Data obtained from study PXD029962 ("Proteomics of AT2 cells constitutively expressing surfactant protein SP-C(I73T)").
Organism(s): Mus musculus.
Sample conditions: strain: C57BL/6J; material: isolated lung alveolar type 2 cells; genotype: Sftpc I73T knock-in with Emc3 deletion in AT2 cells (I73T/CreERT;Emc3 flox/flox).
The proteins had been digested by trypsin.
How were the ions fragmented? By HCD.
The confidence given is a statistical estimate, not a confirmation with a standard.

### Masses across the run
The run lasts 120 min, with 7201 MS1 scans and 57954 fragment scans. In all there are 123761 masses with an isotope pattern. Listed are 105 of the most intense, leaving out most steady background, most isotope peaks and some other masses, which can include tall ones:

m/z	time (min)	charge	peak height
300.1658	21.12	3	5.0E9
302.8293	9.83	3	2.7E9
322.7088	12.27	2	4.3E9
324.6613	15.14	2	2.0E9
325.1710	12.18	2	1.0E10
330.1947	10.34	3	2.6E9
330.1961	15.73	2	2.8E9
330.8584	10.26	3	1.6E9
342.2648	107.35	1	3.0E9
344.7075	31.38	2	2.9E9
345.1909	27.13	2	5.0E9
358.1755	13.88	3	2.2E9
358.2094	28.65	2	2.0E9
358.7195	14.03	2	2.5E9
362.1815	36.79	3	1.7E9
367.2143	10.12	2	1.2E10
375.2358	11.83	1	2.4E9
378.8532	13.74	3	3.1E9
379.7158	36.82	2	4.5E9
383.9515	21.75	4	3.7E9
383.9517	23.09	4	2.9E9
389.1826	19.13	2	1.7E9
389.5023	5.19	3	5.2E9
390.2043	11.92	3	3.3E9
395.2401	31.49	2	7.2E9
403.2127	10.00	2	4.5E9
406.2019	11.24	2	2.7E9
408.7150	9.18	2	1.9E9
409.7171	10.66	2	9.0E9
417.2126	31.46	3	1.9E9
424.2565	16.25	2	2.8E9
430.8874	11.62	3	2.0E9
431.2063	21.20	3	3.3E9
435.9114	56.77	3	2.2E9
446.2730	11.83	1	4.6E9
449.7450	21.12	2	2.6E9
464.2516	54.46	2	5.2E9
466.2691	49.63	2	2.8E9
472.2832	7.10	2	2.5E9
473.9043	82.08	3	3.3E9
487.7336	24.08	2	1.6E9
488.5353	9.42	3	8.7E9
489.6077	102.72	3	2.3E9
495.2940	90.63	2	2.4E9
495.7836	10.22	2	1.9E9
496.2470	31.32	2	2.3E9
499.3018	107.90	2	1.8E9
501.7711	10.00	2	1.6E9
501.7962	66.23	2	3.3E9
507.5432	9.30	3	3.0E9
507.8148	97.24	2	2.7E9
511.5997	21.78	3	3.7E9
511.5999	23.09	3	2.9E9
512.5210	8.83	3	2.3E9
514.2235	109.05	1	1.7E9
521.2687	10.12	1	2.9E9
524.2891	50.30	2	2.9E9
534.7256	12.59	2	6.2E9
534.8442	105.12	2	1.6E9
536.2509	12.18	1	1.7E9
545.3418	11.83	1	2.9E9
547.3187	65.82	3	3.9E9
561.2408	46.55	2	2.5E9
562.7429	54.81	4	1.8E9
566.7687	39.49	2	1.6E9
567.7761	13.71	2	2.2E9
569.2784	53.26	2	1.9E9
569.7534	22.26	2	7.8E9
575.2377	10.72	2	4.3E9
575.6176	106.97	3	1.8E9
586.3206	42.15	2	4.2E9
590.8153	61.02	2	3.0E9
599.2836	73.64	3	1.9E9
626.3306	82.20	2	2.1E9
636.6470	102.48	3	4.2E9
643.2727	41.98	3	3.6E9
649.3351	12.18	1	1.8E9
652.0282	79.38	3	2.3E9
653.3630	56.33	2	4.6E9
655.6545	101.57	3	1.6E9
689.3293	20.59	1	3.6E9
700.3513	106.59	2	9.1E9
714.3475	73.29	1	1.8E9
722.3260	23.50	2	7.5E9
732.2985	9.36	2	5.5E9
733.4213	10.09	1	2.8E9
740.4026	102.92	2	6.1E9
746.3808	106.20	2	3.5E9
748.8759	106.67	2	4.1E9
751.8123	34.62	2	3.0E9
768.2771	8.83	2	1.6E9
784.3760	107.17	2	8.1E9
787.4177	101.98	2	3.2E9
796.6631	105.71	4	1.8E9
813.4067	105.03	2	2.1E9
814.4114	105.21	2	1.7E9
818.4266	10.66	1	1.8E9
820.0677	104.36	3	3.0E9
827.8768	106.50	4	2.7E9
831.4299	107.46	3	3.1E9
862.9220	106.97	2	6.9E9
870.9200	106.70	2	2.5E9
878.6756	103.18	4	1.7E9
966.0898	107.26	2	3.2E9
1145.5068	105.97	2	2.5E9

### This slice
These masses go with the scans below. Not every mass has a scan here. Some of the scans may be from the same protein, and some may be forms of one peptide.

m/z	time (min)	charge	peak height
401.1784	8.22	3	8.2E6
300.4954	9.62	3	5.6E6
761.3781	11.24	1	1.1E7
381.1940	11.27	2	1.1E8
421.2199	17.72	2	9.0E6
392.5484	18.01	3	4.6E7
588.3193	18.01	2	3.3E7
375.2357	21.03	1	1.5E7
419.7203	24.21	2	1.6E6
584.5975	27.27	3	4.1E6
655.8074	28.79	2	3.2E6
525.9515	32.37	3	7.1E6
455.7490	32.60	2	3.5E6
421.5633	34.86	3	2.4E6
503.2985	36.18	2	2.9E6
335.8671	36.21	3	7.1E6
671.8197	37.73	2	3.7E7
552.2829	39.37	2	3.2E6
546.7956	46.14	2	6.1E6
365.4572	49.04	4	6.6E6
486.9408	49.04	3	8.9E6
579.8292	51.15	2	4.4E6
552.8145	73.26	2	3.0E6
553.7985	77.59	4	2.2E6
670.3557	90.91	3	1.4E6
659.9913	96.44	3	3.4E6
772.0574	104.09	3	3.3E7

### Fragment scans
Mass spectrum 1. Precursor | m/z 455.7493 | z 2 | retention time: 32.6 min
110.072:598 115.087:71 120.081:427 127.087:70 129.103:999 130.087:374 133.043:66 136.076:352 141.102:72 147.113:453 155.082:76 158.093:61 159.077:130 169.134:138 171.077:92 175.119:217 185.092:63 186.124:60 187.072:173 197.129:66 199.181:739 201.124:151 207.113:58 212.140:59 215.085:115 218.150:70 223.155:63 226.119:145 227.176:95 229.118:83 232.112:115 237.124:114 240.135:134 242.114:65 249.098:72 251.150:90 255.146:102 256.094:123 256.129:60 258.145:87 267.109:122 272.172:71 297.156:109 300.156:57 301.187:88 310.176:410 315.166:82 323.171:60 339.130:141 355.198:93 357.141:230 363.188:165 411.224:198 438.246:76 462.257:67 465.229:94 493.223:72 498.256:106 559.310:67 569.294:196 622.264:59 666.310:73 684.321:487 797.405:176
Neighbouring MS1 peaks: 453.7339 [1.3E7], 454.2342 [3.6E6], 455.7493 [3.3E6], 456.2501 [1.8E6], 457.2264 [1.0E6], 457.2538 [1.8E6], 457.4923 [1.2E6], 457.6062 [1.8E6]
Peptide: LLDASTYK (prob. 99%)
From: Phosphomevalonate kinase (Pmvk, Q9D1G2)
Matched peaks:
129.103,y1-H2O
130.087,y1-NH3
136.076,Y immonium
147.113,y1
199.181,a2
227.176,b2
300.156,int. LDA
310.176,y2
411.224,y3
498.256,y4
569.294,y5
666.310,y6-H2O
684.321,y6
797.405,y7

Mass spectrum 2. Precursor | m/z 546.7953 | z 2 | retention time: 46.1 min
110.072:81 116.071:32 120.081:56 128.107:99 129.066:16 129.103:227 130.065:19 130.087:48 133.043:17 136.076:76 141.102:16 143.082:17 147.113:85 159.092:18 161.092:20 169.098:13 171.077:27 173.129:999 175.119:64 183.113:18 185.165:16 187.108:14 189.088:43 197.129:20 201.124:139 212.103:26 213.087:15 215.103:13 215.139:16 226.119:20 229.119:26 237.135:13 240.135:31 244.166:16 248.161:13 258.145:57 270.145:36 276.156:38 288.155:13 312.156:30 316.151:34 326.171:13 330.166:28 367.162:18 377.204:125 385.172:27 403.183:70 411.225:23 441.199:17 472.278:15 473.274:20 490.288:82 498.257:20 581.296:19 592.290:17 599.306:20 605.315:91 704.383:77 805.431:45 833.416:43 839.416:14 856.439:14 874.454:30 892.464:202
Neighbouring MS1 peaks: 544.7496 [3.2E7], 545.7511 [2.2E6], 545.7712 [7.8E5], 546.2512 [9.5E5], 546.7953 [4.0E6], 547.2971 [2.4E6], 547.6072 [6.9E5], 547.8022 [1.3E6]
Peptide: SISTVDLTEK (prob. 99%)
From: BAR/IMD domain-containing adapter protein 2-like 1 (Baiap2l1, Q9DBJ3)
Matched peaks:
129.103,y1-H2O
130.087,y1-NH3
147.113,y1
161.092,int. ST-CO
171.077,int. ST-H2O
173.129,a2
183.113,b2-H2O
187.108,int. VD-CO
189.088,int. ST
197.129,int. LT-H2O
201.124,b2
215.103,int. VD
215.139,int. LT
229.119,int. DL
258.145,y2-H2O
270.145,b3-H2O
276.156,y2
288.155,b3
312.156,int. DLT-H2O
316.151,int. TVD
330.166,int. DLT
377.204,y3
403.183,int. STVD
472.278,y4-H2O
490.288,y4
605.315,y5
704.383,y6
805.431,y7
874.454,y8-H2O
892.464,y8

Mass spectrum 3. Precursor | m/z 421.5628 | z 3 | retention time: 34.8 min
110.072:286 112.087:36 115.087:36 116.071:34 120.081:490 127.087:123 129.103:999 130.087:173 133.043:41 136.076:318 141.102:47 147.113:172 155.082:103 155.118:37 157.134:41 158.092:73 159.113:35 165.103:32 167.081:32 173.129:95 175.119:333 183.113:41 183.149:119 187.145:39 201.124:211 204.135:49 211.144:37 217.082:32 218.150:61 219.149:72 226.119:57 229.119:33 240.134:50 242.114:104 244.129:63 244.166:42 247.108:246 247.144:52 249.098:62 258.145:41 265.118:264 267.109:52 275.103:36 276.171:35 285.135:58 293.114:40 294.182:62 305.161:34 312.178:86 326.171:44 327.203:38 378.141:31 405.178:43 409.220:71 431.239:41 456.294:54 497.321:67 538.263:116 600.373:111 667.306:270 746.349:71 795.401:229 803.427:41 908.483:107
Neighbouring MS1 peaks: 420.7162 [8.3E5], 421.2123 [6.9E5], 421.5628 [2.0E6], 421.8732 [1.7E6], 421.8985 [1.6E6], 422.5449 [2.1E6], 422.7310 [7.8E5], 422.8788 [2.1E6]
Peptide: LSGPLKEEYAR (prob. 99%)
From: Phosphomevalonate kinase (Pmvk, Q9D1G2)
Matched peaks:
112.087,R-NH3 immonium
136.076,Y immonium
158.092,y1-NH3
173.129,a2
175.119,y1
183.113,b2-H2O
201.124,b2
240.134,b3-H2O
242.114,int. SGP
258.145,b3
409.220,y3
538.263,y4
667.306,y5
795.401,y6
908.483,y7

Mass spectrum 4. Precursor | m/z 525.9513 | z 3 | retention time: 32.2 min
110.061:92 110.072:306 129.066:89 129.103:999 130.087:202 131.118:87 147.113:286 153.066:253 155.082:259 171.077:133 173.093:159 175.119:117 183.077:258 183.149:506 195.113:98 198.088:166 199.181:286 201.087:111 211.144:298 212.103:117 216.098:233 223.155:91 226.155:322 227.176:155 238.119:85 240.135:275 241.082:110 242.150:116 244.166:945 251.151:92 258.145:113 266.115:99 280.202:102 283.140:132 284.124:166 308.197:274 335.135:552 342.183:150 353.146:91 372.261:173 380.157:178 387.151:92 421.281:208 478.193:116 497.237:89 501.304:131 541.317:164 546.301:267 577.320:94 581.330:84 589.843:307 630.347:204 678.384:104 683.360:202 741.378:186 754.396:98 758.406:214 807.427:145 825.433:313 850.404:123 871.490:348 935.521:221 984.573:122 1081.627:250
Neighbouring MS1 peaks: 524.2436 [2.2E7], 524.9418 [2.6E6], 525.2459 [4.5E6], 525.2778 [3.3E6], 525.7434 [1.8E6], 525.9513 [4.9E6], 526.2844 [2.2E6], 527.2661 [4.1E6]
Peptide: EAT(-h2o)NPPIIQEEKPK (prob. 85%)
From: Protein disulfide-isomerase A3 (Pdia3, P27773)
Matched peaks:
129.103,y1-H2O
130.087,y1-NH3
147.113,y1
173.093,a2
183.077,b2-H2O
201.087,b2
226.155,y2-H2O
242.150,y4-H2O++
244.166,y2
266.115,b3-H2O
284.124,b3
308.197,int. PPI
372.261,y3
380.157,b4-H2O
387.151,int. QEE
421.281,int. PPII
478.193,b5-NH3
501.304,y4
541.317,y9++
581.330,y10-NH3++
589.843,y10++
630.347,y5
678.384,int. PPIIQE
741.378,y6-NH3
758.406,y6
871.490,y7
984.573,y8
1081.627,y9

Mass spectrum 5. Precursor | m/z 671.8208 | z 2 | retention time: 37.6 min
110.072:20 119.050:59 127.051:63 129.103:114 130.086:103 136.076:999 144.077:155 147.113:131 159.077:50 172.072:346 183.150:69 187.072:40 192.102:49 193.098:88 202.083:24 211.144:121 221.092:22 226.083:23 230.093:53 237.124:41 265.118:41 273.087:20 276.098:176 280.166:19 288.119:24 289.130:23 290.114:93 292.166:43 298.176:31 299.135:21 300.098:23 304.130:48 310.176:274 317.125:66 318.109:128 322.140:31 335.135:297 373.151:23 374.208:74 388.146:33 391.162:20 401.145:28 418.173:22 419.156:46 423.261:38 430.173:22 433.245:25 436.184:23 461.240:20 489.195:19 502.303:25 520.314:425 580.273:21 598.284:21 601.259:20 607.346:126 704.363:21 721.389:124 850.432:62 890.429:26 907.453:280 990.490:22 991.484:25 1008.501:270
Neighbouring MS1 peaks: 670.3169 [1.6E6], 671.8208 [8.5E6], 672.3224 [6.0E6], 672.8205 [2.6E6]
Peptide: NGYTGENSPLYK (prob. 99%)
From: Chitinase-like protein 4 (Chil4, Q91Z98)
Matched peaks:
129.103,y1-H2O
130.086,y1-NH3
136.076,Y immonium
144.077,a2
147.113,y1
159.077,int. TG
172.072,b2
183.150,int. PL-CO
187.072,int. GE
193.098,int. GY-CO
202.083,int. NS
211.144,int. PL
221.092,int. GY
237.124,int. YT-CO
265.118,int. YT
280.166,int. SPL-H2O
288.119,int. TGE
292.166,y2-H2O
298.176,int. SPL
299.135,int. NSP
304.130,int. GYT-H2O
310.176,y2
317.125,b3-H2O
318.109,b3-NH3
322.140,int. GYT
335.135,b3
374.208,int. PLY
388.146,int. GENS
418.173,b4-H2O
419.156,b4-NH3
423.261,y3
436.184,b4
461.240,int. SPLY
502.303,y4-H2O
520.314,y4
607.346,y5
704.363,y6-NH3
721.389,y6
850.432,y7
890.429,y8-NH3
907.453,y8
990.490,y9-H2O
991.484,y9-NH3
1008.501,y9

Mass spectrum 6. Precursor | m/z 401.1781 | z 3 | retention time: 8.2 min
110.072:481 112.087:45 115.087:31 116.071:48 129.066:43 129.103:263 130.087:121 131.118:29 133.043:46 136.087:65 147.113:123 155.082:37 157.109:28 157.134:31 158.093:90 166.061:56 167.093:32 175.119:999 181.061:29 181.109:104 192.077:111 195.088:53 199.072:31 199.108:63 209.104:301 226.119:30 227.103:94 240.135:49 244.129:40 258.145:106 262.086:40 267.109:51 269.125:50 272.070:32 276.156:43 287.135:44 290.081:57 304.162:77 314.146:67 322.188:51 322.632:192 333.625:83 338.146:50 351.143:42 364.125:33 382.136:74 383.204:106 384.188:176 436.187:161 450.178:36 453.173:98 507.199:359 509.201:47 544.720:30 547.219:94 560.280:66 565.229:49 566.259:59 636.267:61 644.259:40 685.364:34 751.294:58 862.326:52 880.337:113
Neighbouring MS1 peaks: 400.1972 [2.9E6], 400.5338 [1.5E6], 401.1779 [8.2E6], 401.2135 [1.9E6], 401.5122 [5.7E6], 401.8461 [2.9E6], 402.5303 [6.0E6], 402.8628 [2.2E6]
Peptide: LAHEDAEC(cam)EK (prob. 99%)
From: ATP-binding cassette sub-family F member 2 (Abcf2, Q99LE6)
Matched peaks:
110.072,H immonium
129.103,y1-H2O
130.087,y1-NH3
133.043,C(cam) immonium
147.113,y1
157.134,a2
226.119,b4++
258.145,y2-H2O
276.156,y2
322.188,b3
338.146,int. AHE
364.125,int. HED-H2O
382.136,int. HED
436.187,y3
453.173,int. AHED
509.201,y8++
544.720,y9++
547.219,y4-H2O
565.229,y4
566.259,b5
636.267,y5
751.294,y6
862.326,y7-H2O
880.337,y7

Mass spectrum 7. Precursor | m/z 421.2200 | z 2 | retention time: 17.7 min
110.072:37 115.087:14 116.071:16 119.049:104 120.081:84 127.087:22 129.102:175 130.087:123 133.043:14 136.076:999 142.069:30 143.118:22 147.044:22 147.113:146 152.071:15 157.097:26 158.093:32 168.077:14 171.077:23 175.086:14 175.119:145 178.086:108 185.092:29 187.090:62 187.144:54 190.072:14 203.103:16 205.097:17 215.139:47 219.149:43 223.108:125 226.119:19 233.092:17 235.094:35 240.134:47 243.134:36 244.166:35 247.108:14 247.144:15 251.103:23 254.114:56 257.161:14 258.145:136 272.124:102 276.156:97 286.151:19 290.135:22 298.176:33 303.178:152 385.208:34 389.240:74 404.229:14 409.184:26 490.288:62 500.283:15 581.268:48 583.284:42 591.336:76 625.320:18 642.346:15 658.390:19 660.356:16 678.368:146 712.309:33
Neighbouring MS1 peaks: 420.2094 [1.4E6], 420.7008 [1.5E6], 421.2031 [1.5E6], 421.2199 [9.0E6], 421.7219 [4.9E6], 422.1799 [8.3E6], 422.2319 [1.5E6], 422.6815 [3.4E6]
Peptide: YSTTLEK (prob. 99%)
From: Spliceosome associated factor 3, U4/U6 recycling protein (Sart3, Q9JLI8)
Matched peaks:
129.102,y1-H2O
130.087,y1-NH3
136.076,Y immonium
147.113,y1
185.092,int. TT-H2O
187.144,int. TL-CO
203.103,int. TT
215.139,int. TL
223.108,a2
233.092,b2-H2O
243.134,int. LE
251.103,b2
258.145,y2-H2O
272.124,int. STT-H2O
276.156,y2
290.135,int. STT
389.240,y3
490.288,y4
591.336,y5
660.356,y6-H2O
678.368,y6

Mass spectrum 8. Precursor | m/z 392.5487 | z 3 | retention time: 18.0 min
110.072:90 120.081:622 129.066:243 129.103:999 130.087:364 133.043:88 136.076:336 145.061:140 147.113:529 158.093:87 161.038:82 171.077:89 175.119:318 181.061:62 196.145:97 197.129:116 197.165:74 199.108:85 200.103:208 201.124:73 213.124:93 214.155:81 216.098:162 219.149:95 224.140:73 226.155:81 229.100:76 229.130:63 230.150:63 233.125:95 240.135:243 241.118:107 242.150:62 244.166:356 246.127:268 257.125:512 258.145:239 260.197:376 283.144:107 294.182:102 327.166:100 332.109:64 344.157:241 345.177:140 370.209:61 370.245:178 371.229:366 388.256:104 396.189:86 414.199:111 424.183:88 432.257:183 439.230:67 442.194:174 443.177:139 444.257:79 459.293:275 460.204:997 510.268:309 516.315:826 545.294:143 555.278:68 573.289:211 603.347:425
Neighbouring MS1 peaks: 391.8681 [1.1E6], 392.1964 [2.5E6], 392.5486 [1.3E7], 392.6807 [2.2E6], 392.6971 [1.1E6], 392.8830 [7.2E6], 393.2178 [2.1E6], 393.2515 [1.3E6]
Peptide: KESDLSGAQIK (prob. 99%)
From: Lamin-B1 (Lmnb1, P14733)
Matched peaks:
129.066,int. GA
129.103,y1-H2O
130.087,y1-NH3
145.061,int. SG
147.113,y1
200.103,int. AQ
201.124,int. LS
214.155,int. QI-CO
216.098,int. SGA
230.150,y4++
240.135,b2-H2O
241.118,b2-NH3
242.150,int. QI
257.125,int. GAQ
258.145,b2
260.197,y2
327.166,b3-H2O
332.109,int. ESD
344.157,int. SGAQ
345.177,b3
370.209,int. GAQI
370.245,y3-H2O
371.229,y3-NH3
388.256,y3
442.194,b4-H2O
443.177,b4-NH3
459.293,y4
460.204,b4
516.315,y5
545.294,a5
555.278,b5-H2O
573.289,b5
603.347,y6

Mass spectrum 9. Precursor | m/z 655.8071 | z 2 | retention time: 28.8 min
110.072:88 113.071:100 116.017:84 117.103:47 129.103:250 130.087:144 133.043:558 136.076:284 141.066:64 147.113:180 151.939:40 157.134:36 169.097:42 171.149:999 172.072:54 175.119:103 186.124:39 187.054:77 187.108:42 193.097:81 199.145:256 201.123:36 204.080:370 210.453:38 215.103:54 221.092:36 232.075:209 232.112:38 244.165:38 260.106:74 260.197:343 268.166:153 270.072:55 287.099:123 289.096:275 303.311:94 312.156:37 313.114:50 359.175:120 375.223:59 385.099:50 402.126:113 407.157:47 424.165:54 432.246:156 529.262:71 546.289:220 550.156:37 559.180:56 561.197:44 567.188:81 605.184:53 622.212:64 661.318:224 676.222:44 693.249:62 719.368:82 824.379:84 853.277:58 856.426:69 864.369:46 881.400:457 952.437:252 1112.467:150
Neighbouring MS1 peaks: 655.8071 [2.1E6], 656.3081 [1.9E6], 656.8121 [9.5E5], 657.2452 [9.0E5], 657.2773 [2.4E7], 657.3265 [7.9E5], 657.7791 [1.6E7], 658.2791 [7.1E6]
Peptide: VVC(cam)AGYDNGDIK (prob. 99%)
From: Dynein axonemal assembly factor 10 (Dnaaf10, Q8BGF3)
Matched peaks:
129.103,y1-H2O
130.087,y1-NH3
133.043,C(cam) immonium
136.076,Y immonium
147.113,y1
171.149,a2
172.072,int. NG
193.097,int. GY-CO
199.145,b2
204.080,int. C(cam)A-CO
221.092,int. GY
232.075,int. C(cam)A
232.112,int. VC(cam)-CO
260.106,int. VC(cam)
260.197,y2
287.099,int. DNG
289.096,int. C(cam)AG
359.175,b3
375.223,y3
402.126,int. DNGD
407.157,int. AGYD
432.246,y4
529.262,y5-NH3
546.289,y5
661.318,y6
824.379,y7
864.369,y8-NH3
881.400,y8
952.437,y9
1112.467,y10

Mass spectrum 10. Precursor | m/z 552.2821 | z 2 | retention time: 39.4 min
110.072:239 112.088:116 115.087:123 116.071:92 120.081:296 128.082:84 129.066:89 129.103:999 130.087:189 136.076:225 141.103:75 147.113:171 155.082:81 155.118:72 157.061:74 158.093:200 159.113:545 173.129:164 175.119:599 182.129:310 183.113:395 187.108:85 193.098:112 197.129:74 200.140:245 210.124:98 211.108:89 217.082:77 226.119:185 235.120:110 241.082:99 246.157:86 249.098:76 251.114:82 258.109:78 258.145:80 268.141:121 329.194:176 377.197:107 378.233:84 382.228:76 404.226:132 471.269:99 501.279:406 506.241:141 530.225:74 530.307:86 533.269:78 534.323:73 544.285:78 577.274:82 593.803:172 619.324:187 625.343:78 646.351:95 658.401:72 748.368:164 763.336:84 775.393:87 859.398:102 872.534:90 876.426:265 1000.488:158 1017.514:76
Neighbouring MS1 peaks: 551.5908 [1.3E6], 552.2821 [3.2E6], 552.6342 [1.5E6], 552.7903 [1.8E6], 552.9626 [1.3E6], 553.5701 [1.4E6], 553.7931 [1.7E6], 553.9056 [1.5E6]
Peptide: QVQELEMAR (prob. 99%)
From: Cilium assembly protein DZIP1L (Dzip1l, Q499E4)
Matched peaks:
112.088,R-NH3 immonium
158.093,y1-NH3
175.119,y1
200.140,a2
210.124,b2-H2O
211.108,b2-NH3
246.157,y2
377.197,y3
506.241,y4
619.324,y5
748.368,y6
859.398,y7-NH3
876.426,y7

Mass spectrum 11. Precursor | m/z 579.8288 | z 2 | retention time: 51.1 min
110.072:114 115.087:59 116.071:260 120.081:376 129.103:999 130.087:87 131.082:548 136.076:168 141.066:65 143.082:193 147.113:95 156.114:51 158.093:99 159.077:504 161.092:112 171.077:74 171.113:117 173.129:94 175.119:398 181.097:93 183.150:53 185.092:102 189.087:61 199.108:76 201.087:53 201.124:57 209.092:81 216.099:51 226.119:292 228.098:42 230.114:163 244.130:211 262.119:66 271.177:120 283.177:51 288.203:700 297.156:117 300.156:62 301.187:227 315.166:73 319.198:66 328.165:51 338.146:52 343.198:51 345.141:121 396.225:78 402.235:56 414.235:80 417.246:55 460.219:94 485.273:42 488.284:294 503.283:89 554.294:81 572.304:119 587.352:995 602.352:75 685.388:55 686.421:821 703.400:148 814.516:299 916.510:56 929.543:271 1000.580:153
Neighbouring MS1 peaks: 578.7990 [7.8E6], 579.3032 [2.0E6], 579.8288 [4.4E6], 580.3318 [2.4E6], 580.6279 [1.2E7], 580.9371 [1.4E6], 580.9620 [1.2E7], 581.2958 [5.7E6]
Peptide: SAADKVVAEIR (prob. 99%)
From: Peroxisomal multifunctional enzyme type 2 (Hsd17b4, P51660)
Matched peaks:
115.087,int. AA-CO
131.082,a2
141.066,b2-H2O
143.082,int. AA
158.093,y1-NH3
159.077,b2
171.113,int. VA
175.119,y1
201.087,int. AE
230.114,b3
244.130,int. DK
271.177,y2-NH3
288.203,y2
300.156,int. VAE
315.166,int. ADK
343.198,int. DKV
345.141,b4
414.235,int. ADKV
417.246,y3
488.284,y4
554.294,b6-H2O
572.304,b6
587.352,y5
686.421,y6
814.516,y7
929.543,y8
1000.580,y9

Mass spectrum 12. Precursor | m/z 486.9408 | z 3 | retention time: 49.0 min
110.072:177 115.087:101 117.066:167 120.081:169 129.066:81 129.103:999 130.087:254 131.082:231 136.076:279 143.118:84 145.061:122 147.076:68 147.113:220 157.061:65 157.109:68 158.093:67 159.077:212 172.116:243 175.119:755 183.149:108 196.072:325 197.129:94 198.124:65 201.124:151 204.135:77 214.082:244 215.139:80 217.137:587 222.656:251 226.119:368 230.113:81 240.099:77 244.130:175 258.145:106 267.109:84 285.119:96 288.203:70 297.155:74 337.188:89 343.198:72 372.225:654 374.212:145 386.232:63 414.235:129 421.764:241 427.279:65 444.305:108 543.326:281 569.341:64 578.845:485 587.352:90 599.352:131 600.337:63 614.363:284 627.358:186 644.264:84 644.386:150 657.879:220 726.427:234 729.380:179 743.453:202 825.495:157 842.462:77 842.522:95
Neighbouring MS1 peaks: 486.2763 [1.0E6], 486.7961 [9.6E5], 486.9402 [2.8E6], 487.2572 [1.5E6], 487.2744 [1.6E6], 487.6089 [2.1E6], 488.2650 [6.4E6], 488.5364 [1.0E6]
Peptide: GSSAADKVVAEIRR (prob. 99%)
From: Peroxisomal multifunctional enzyme type 2 (Hsd17b4, P51660)
Matched peaks:
117.066,a2
131.082,int. SA-CO
145.061,b2
157.109,y1-H2O
158.093,y1-NH3
159.077,int. SA
175.119,y1
214.082,b3-H2O
222.656,y3++
230.113,int. SAA
244.130,int. DK
285.119,b4-H2O
343.198,int. DKV
414.235,int. ADKV
421.764,y7++
427.279,y3-NH3
444.305,y3
543.326,y9++
578.845,y10++
614.363,y11++
627.358,y5-NH3
644.386,y5
657.879,y12++
726.427,y6-NH3
743.453,y6
825.495,y7-NH3
842.522,y7

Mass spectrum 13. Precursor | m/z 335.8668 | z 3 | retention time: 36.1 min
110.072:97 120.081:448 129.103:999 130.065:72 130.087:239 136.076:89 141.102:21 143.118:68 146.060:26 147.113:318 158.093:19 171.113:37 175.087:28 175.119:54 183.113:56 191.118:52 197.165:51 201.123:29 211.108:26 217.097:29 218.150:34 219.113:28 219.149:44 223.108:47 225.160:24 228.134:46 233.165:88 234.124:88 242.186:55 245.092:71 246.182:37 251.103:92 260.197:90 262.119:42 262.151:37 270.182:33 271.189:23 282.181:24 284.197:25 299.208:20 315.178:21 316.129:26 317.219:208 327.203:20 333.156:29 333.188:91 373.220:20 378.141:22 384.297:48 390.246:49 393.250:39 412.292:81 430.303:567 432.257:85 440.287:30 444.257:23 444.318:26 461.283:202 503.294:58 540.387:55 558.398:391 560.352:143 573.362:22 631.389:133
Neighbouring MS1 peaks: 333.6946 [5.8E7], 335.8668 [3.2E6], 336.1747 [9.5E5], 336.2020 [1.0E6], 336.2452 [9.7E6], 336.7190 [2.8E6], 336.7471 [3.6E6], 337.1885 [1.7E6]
Peptide: LNFAVASRK (prob. 99%)
From: Protein disulfide-isomerase A3 (Pdia3, P27773)
Matched peaks:
120.081,F immonium
129.103,y1-H2O
130.087,y1-NH3
147.113,y1
211.108,b2-NH3
228.134,b2
315.178,int. ASR
333.156,int. NFA
373.220,y3-NH3
390.246,y3
444.257,y4-NH3
461.283,y4
503.294,p++
560.352,y5
631.389,y6

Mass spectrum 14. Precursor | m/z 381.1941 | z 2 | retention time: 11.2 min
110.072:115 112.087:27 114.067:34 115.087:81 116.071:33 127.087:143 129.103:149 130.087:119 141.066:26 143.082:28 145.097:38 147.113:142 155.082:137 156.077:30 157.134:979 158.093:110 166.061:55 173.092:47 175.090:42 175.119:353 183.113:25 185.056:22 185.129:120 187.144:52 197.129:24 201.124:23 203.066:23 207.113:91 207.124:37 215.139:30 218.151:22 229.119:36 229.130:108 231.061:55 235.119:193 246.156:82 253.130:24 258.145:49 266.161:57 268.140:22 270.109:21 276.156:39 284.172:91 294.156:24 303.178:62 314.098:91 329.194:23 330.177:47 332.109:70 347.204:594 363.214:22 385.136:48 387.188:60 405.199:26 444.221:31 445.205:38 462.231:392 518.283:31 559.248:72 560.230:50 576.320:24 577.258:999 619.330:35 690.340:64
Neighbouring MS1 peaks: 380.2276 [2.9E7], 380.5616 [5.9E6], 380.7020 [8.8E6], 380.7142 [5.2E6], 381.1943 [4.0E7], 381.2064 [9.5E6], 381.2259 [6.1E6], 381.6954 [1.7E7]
Peptide: ALDDTAR (prob. 99%)
From: Lamin-B1 (Lmnb1, P14733)
Matched peaks:
112.087,R-NH3 immonium
145.097,int. TA-CO
155.082,int. TA-H2O
157.134,a2
158.093,y1-NH3
173.092,int. TA
175.119,y1
185.129,b2
201.124,int. LD-CO
203.066,int. DD-CO
229.119,int. LD
229.130,y2-NH3
231.061,int. DD
246.156,y2
314.098,int. DDT-H2O
329.194,y3-H2O
330.177,y3-NH3
332.109,int. DDT
347.204,y3
444.221,y4-H2O
445.205,y4-NH3
462.231,y4
559.248,y5-H2O
560.230,y5-NH3
577.258,y5
690.340,y6

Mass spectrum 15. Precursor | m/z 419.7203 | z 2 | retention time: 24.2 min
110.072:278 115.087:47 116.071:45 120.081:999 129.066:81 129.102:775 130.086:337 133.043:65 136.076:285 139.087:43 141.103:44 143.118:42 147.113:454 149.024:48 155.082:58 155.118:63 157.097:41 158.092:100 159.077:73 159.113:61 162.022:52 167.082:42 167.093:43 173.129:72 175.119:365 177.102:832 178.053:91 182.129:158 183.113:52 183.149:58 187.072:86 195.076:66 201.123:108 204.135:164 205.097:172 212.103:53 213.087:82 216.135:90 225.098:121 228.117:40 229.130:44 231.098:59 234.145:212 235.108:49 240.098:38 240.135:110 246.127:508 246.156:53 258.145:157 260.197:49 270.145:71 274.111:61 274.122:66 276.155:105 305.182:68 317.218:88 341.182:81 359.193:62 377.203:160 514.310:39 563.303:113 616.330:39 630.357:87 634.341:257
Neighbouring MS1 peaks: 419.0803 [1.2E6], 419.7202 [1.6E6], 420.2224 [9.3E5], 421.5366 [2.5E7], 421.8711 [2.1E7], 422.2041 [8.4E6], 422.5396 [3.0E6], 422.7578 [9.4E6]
Peptide: GFASVTEK (prob. 95%)
From: Dynein axonemal assembly factor 10 (Dnaaf10, Q8BGF3)
Matched peaks:
120.081,F immonium
129.102,y1-H2O
130.086,y1-NH3
147.113,y1
177.102,a2
205.097,b2
258.145,y2-H2O
276.155,y2
359.193,y3-H2O
377.203,y3
563.303,y5
616.330,y6-H2O
634.341,y6

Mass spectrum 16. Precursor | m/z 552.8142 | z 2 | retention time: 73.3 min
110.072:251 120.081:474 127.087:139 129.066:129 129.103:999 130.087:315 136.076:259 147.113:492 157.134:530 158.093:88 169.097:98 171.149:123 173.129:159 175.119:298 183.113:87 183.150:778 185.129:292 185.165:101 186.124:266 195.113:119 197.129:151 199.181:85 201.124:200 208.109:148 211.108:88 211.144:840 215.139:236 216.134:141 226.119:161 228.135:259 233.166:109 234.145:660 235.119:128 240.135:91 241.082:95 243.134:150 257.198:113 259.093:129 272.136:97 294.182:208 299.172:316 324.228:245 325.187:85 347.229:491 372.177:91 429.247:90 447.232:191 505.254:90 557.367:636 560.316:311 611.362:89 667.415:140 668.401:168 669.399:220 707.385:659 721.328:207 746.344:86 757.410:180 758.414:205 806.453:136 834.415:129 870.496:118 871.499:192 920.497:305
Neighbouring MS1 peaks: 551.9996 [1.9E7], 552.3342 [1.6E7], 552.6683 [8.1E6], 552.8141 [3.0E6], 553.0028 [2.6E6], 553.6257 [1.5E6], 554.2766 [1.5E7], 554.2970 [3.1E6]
Peptide: AINVFISANR (prob. 99%)
From: Programmed cell death protein 10 (Pdcd10, Q8VE70)
Matched peaks:
120.081,F immonium
157.134,a2
158.093,y1-NH3
175.119,y1
185.129,b2
272.136,y2-NH3
299.172,b3
447.232,y4
560.316,y5
707.385,y6
806.453,y7
920.497,y8
Another precursor seems to contribute: KKELEEIVQPIISK (3+), giving y1 147.113, y2 234.145, b2 257.198, y3 347.229, y5 557.367, b6 757.410, b7 870.496

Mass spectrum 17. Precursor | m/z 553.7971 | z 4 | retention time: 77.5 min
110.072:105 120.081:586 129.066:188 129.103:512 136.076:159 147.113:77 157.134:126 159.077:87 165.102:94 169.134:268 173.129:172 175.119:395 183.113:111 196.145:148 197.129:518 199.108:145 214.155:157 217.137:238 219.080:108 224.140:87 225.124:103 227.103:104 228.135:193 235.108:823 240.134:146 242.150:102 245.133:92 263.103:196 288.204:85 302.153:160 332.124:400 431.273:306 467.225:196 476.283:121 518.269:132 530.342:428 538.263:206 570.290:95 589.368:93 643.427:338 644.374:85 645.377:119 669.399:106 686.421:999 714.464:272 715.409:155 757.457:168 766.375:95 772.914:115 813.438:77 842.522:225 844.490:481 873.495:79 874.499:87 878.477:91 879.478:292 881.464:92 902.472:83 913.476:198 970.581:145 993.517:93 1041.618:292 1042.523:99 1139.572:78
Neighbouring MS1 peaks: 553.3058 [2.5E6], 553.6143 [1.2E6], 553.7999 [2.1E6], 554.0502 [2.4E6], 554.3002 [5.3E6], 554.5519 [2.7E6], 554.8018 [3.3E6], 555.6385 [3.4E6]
Peptide: (pyro)-QIQDAIDM(ox)EKAQQALVQKR (prob. 90%)
From: ATP synthase peripheral stalk subunit b, mitochondrial (Atp5pb, Q9CQQ7)
Matched peaks:
175.119,y1
197.129,a2
225.124,b2
431.273,y3
530.342,y4
643.427,y5
714.464,y6
842.522,y7
970.581,y8
1041.618,y9

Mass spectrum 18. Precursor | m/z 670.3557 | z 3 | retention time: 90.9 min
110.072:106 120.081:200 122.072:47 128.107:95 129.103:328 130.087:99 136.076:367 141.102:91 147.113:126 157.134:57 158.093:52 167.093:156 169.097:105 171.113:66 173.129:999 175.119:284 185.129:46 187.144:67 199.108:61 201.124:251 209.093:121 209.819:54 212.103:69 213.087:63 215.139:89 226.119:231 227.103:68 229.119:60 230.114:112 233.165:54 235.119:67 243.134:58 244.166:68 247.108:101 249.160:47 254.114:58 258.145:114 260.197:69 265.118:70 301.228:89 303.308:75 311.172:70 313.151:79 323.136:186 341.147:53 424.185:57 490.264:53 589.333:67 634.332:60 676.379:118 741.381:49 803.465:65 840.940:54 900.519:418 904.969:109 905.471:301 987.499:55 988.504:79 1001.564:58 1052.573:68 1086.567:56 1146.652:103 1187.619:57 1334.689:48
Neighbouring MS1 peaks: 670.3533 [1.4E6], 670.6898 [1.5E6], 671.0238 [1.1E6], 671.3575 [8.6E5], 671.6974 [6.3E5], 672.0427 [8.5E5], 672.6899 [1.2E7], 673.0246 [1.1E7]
Peptide: TVGATVEFTVGDRPVTGFR (prob. 90%)
From: Protein unc-119 homolog B (Unc119b, Q8C4B4)
Matched peaks:
120.081,F immonium
158.093,y1-NH3
173.129,a2
175.119,y1
201.124,b2
212.103,int. GAT-H2O
230.114,int. GAT
258.145,b3
311.172,b4-H2O
676.379,y6
840.940,y15++
904.969,y17++
1086.567,y10-NH3
1187.619,y11-NH3
1334.689,y12-NH3

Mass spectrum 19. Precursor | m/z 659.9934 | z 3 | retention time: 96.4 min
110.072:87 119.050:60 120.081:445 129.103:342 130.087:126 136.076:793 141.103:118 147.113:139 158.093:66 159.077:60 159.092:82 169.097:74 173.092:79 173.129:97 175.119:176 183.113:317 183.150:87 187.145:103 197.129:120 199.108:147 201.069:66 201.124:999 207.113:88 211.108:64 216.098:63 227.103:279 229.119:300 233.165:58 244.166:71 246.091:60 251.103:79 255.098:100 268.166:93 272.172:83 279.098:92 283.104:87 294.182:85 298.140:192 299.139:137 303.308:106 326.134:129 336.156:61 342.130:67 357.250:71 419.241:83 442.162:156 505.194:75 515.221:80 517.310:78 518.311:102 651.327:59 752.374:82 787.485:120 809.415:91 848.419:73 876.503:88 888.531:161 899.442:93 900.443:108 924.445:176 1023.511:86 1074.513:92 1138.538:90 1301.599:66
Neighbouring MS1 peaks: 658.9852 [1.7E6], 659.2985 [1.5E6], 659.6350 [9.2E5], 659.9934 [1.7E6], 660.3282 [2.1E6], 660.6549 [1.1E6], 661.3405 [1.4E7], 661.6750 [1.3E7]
Peptide: DLLTAYYDVDYEK(cam)NAK (prob. 40%)
From: Protein disulfide-isomerase A3 (Pdia3, P27773), if the peptide is right
Matched peaks:
129.103,y1-H2O
130.087,y1-NH3
136.076,Y immonium
147.113,y1
201.124,a2
211.108,b2-H2O
229.119,b2
336.156,int. TAY
442.162,int. YYD
517.310,y4
809.415,y6
924.445,y7
1023.511,y8
1138.538,y9
1301.599,y10

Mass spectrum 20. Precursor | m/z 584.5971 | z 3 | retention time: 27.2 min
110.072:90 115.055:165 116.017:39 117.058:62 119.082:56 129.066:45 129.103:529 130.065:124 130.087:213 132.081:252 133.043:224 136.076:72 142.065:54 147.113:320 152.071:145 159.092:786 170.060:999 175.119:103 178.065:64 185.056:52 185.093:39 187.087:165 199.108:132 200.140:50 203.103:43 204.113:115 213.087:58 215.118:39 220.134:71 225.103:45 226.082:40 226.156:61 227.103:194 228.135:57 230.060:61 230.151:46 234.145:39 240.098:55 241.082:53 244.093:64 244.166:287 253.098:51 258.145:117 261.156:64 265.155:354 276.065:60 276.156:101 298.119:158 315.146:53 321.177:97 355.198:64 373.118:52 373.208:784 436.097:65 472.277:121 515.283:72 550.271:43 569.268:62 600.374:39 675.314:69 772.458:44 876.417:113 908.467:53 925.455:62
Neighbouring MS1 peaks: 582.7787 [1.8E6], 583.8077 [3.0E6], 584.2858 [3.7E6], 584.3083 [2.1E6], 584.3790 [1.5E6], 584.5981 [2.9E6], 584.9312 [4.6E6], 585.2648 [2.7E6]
Peptide: WQETC(cam)C(cam)DATKVPEK (prob. 99%)
From: BAR/IMD domain-containing adapter protein 2-like 1 (Baiap2l1, Q9DBJ3)
Matched peaks:
129.103,y1-H2O
130.087,y1-NH3
133.043,C(cam) immonium
147.113,y1
159.092,W immonium
258.145,y2-H2O
276.156,y2
298.119,b2-NH3
315.146,b2
355.198,y3-H2O
373.208,y3
436.097,int. C(cam)C(cam)D
472.277,y4
600.374,y5
772.458,y7

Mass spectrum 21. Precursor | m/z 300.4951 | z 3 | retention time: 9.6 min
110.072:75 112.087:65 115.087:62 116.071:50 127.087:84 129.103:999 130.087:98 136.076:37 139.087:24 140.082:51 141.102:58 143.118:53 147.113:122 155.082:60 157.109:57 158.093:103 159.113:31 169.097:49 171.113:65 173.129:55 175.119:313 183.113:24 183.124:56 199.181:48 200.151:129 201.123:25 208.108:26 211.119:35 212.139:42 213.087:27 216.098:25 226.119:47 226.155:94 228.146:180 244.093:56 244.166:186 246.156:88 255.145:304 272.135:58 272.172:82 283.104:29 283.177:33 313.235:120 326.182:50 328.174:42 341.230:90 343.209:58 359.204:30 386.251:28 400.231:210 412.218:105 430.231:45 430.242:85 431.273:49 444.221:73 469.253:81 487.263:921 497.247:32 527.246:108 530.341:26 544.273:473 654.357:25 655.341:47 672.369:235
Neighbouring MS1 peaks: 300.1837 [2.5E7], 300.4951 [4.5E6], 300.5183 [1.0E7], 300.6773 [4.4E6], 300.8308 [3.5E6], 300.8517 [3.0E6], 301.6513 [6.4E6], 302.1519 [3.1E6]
Peptide: RALDDT(-h2o)AR (prob. 45%); alternatively RALDD(-h2o)TAR (prob. 30%); alternatively RALD(-h2o)DTAR (prob. 15%)
From: Lamin-B1 (Lmnb1, P14733)
Matched peaks (best match):
112.087,R-NH3 immonium
157.109,y1-H2O
158.093,y1-NH3
175.119,y1
200.151,a2
211.119,b2-NH3
228.146,b2
246.156,y2
313.235,a3
341.230,b3
444.221,y4

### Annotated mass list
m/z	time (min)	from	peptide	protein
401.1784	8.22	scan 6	LAHEDAEC(cam)EK	Abcf2
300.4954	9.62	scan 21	RALDDT(-h2o)AR (site uncertain)	Lmnb1
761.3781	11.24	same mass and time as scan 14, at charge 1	ALDDTAR	Lmnb1
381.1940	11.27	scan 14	ALDDTAR	Lmnb1
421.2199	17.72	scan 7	YSTTLEK	Sart3
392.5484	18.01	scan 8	KESDLSGAQIK	Lmnb1
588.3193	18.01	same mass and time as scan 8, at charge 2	KESDLSGAQIK	Lmnb1
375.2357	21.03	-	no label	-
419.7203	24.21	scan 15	GFASVTEK	Dnaaf10
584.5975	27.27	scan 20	WQETC(cam)C(cam)DATKVPEK	Baiap2l1
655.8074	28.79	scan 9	VVC(cam)AGYDNGDIK	Dnaaf10
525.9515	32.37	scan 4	EAT(-h2o)NPPIIQEEKPK	Pdia3
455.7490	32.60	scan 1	LLDASTYK	Pmvk
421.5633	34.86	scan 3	LSGPLKEEYAR	Pmvk
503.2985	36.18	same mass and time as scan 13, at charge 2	LNFAVASRK	Pdia3
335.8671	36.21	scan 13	LNFAVASRK	Pdia3
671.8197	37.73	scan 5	NGYTGENSPLYK	Chil4
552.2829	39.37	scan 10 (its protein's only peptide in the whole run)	QVQELEMAR	Dzip1l (rests on one peptide)
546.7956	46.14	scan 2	SISTVDLTEK	Baiap2l1
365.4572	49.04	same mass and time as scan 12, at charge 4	GSSAADKVVAEIRR	Hsd17b4
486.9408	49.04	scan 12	GSSAADKVVAEIRR	Hsd17b4
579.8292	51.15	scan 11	SAADKVVAEIR	Hsd17b4
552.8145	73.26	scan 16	AINVFISANR	Pdcd10
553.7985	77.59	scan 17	(pyro)-QIQDAIDM(ox)EKAQQALVQKR	Atp5pb
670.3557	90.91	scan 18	TVGATVEFTVGDRPVTGFR	Unc119b
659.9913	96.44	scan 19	DLLTAYYDVDYEK(cam)NAK (only a guess)	Pdia3, if the peptide is right
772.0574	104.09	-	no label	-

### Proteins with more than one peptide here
- Scans 1 and 3: 2 peptides of Phosphomevalonate kinase (Pmvk, Q9D1G2). These scans cover residues 43-53 and 62-69 of its 192 residues.
- Scans 2 and 20: 2 peptides of BAR/IMD domain-containing adapter protein 2-like 1 (Baiap2l1, Q9DBJ3). These scans cover residues 225-238 and 419-428 of its 514 residues.
- Scans 4 and 13: 2 peptides of Protein disulfide-isomerase A3 (Pdia3, P27773). These scans cover residues 297-305 and 483-496 of its 505 residues. Scan 19 may belong here too.
- Scans 8, 14 and 21: 3 peptides of Lamin-B1 (Lmnb1, P14733). These scans cover residues 92-99 and 125-135 of its 588 residues.
- Scans 9 and 15: 2 peptides of Dynein axonemal assembly factor 10 (Dnaaf10, Q8BGF3). These scans cover residues 182-193 and 249-256 of its 357 residues.
- Scans 11 and 12: 2 peptides of Peroxisomal multifunctional enzyme type 2 (Hsd17b4, P51660). These scans cover residues 51-64 of its 735 residues.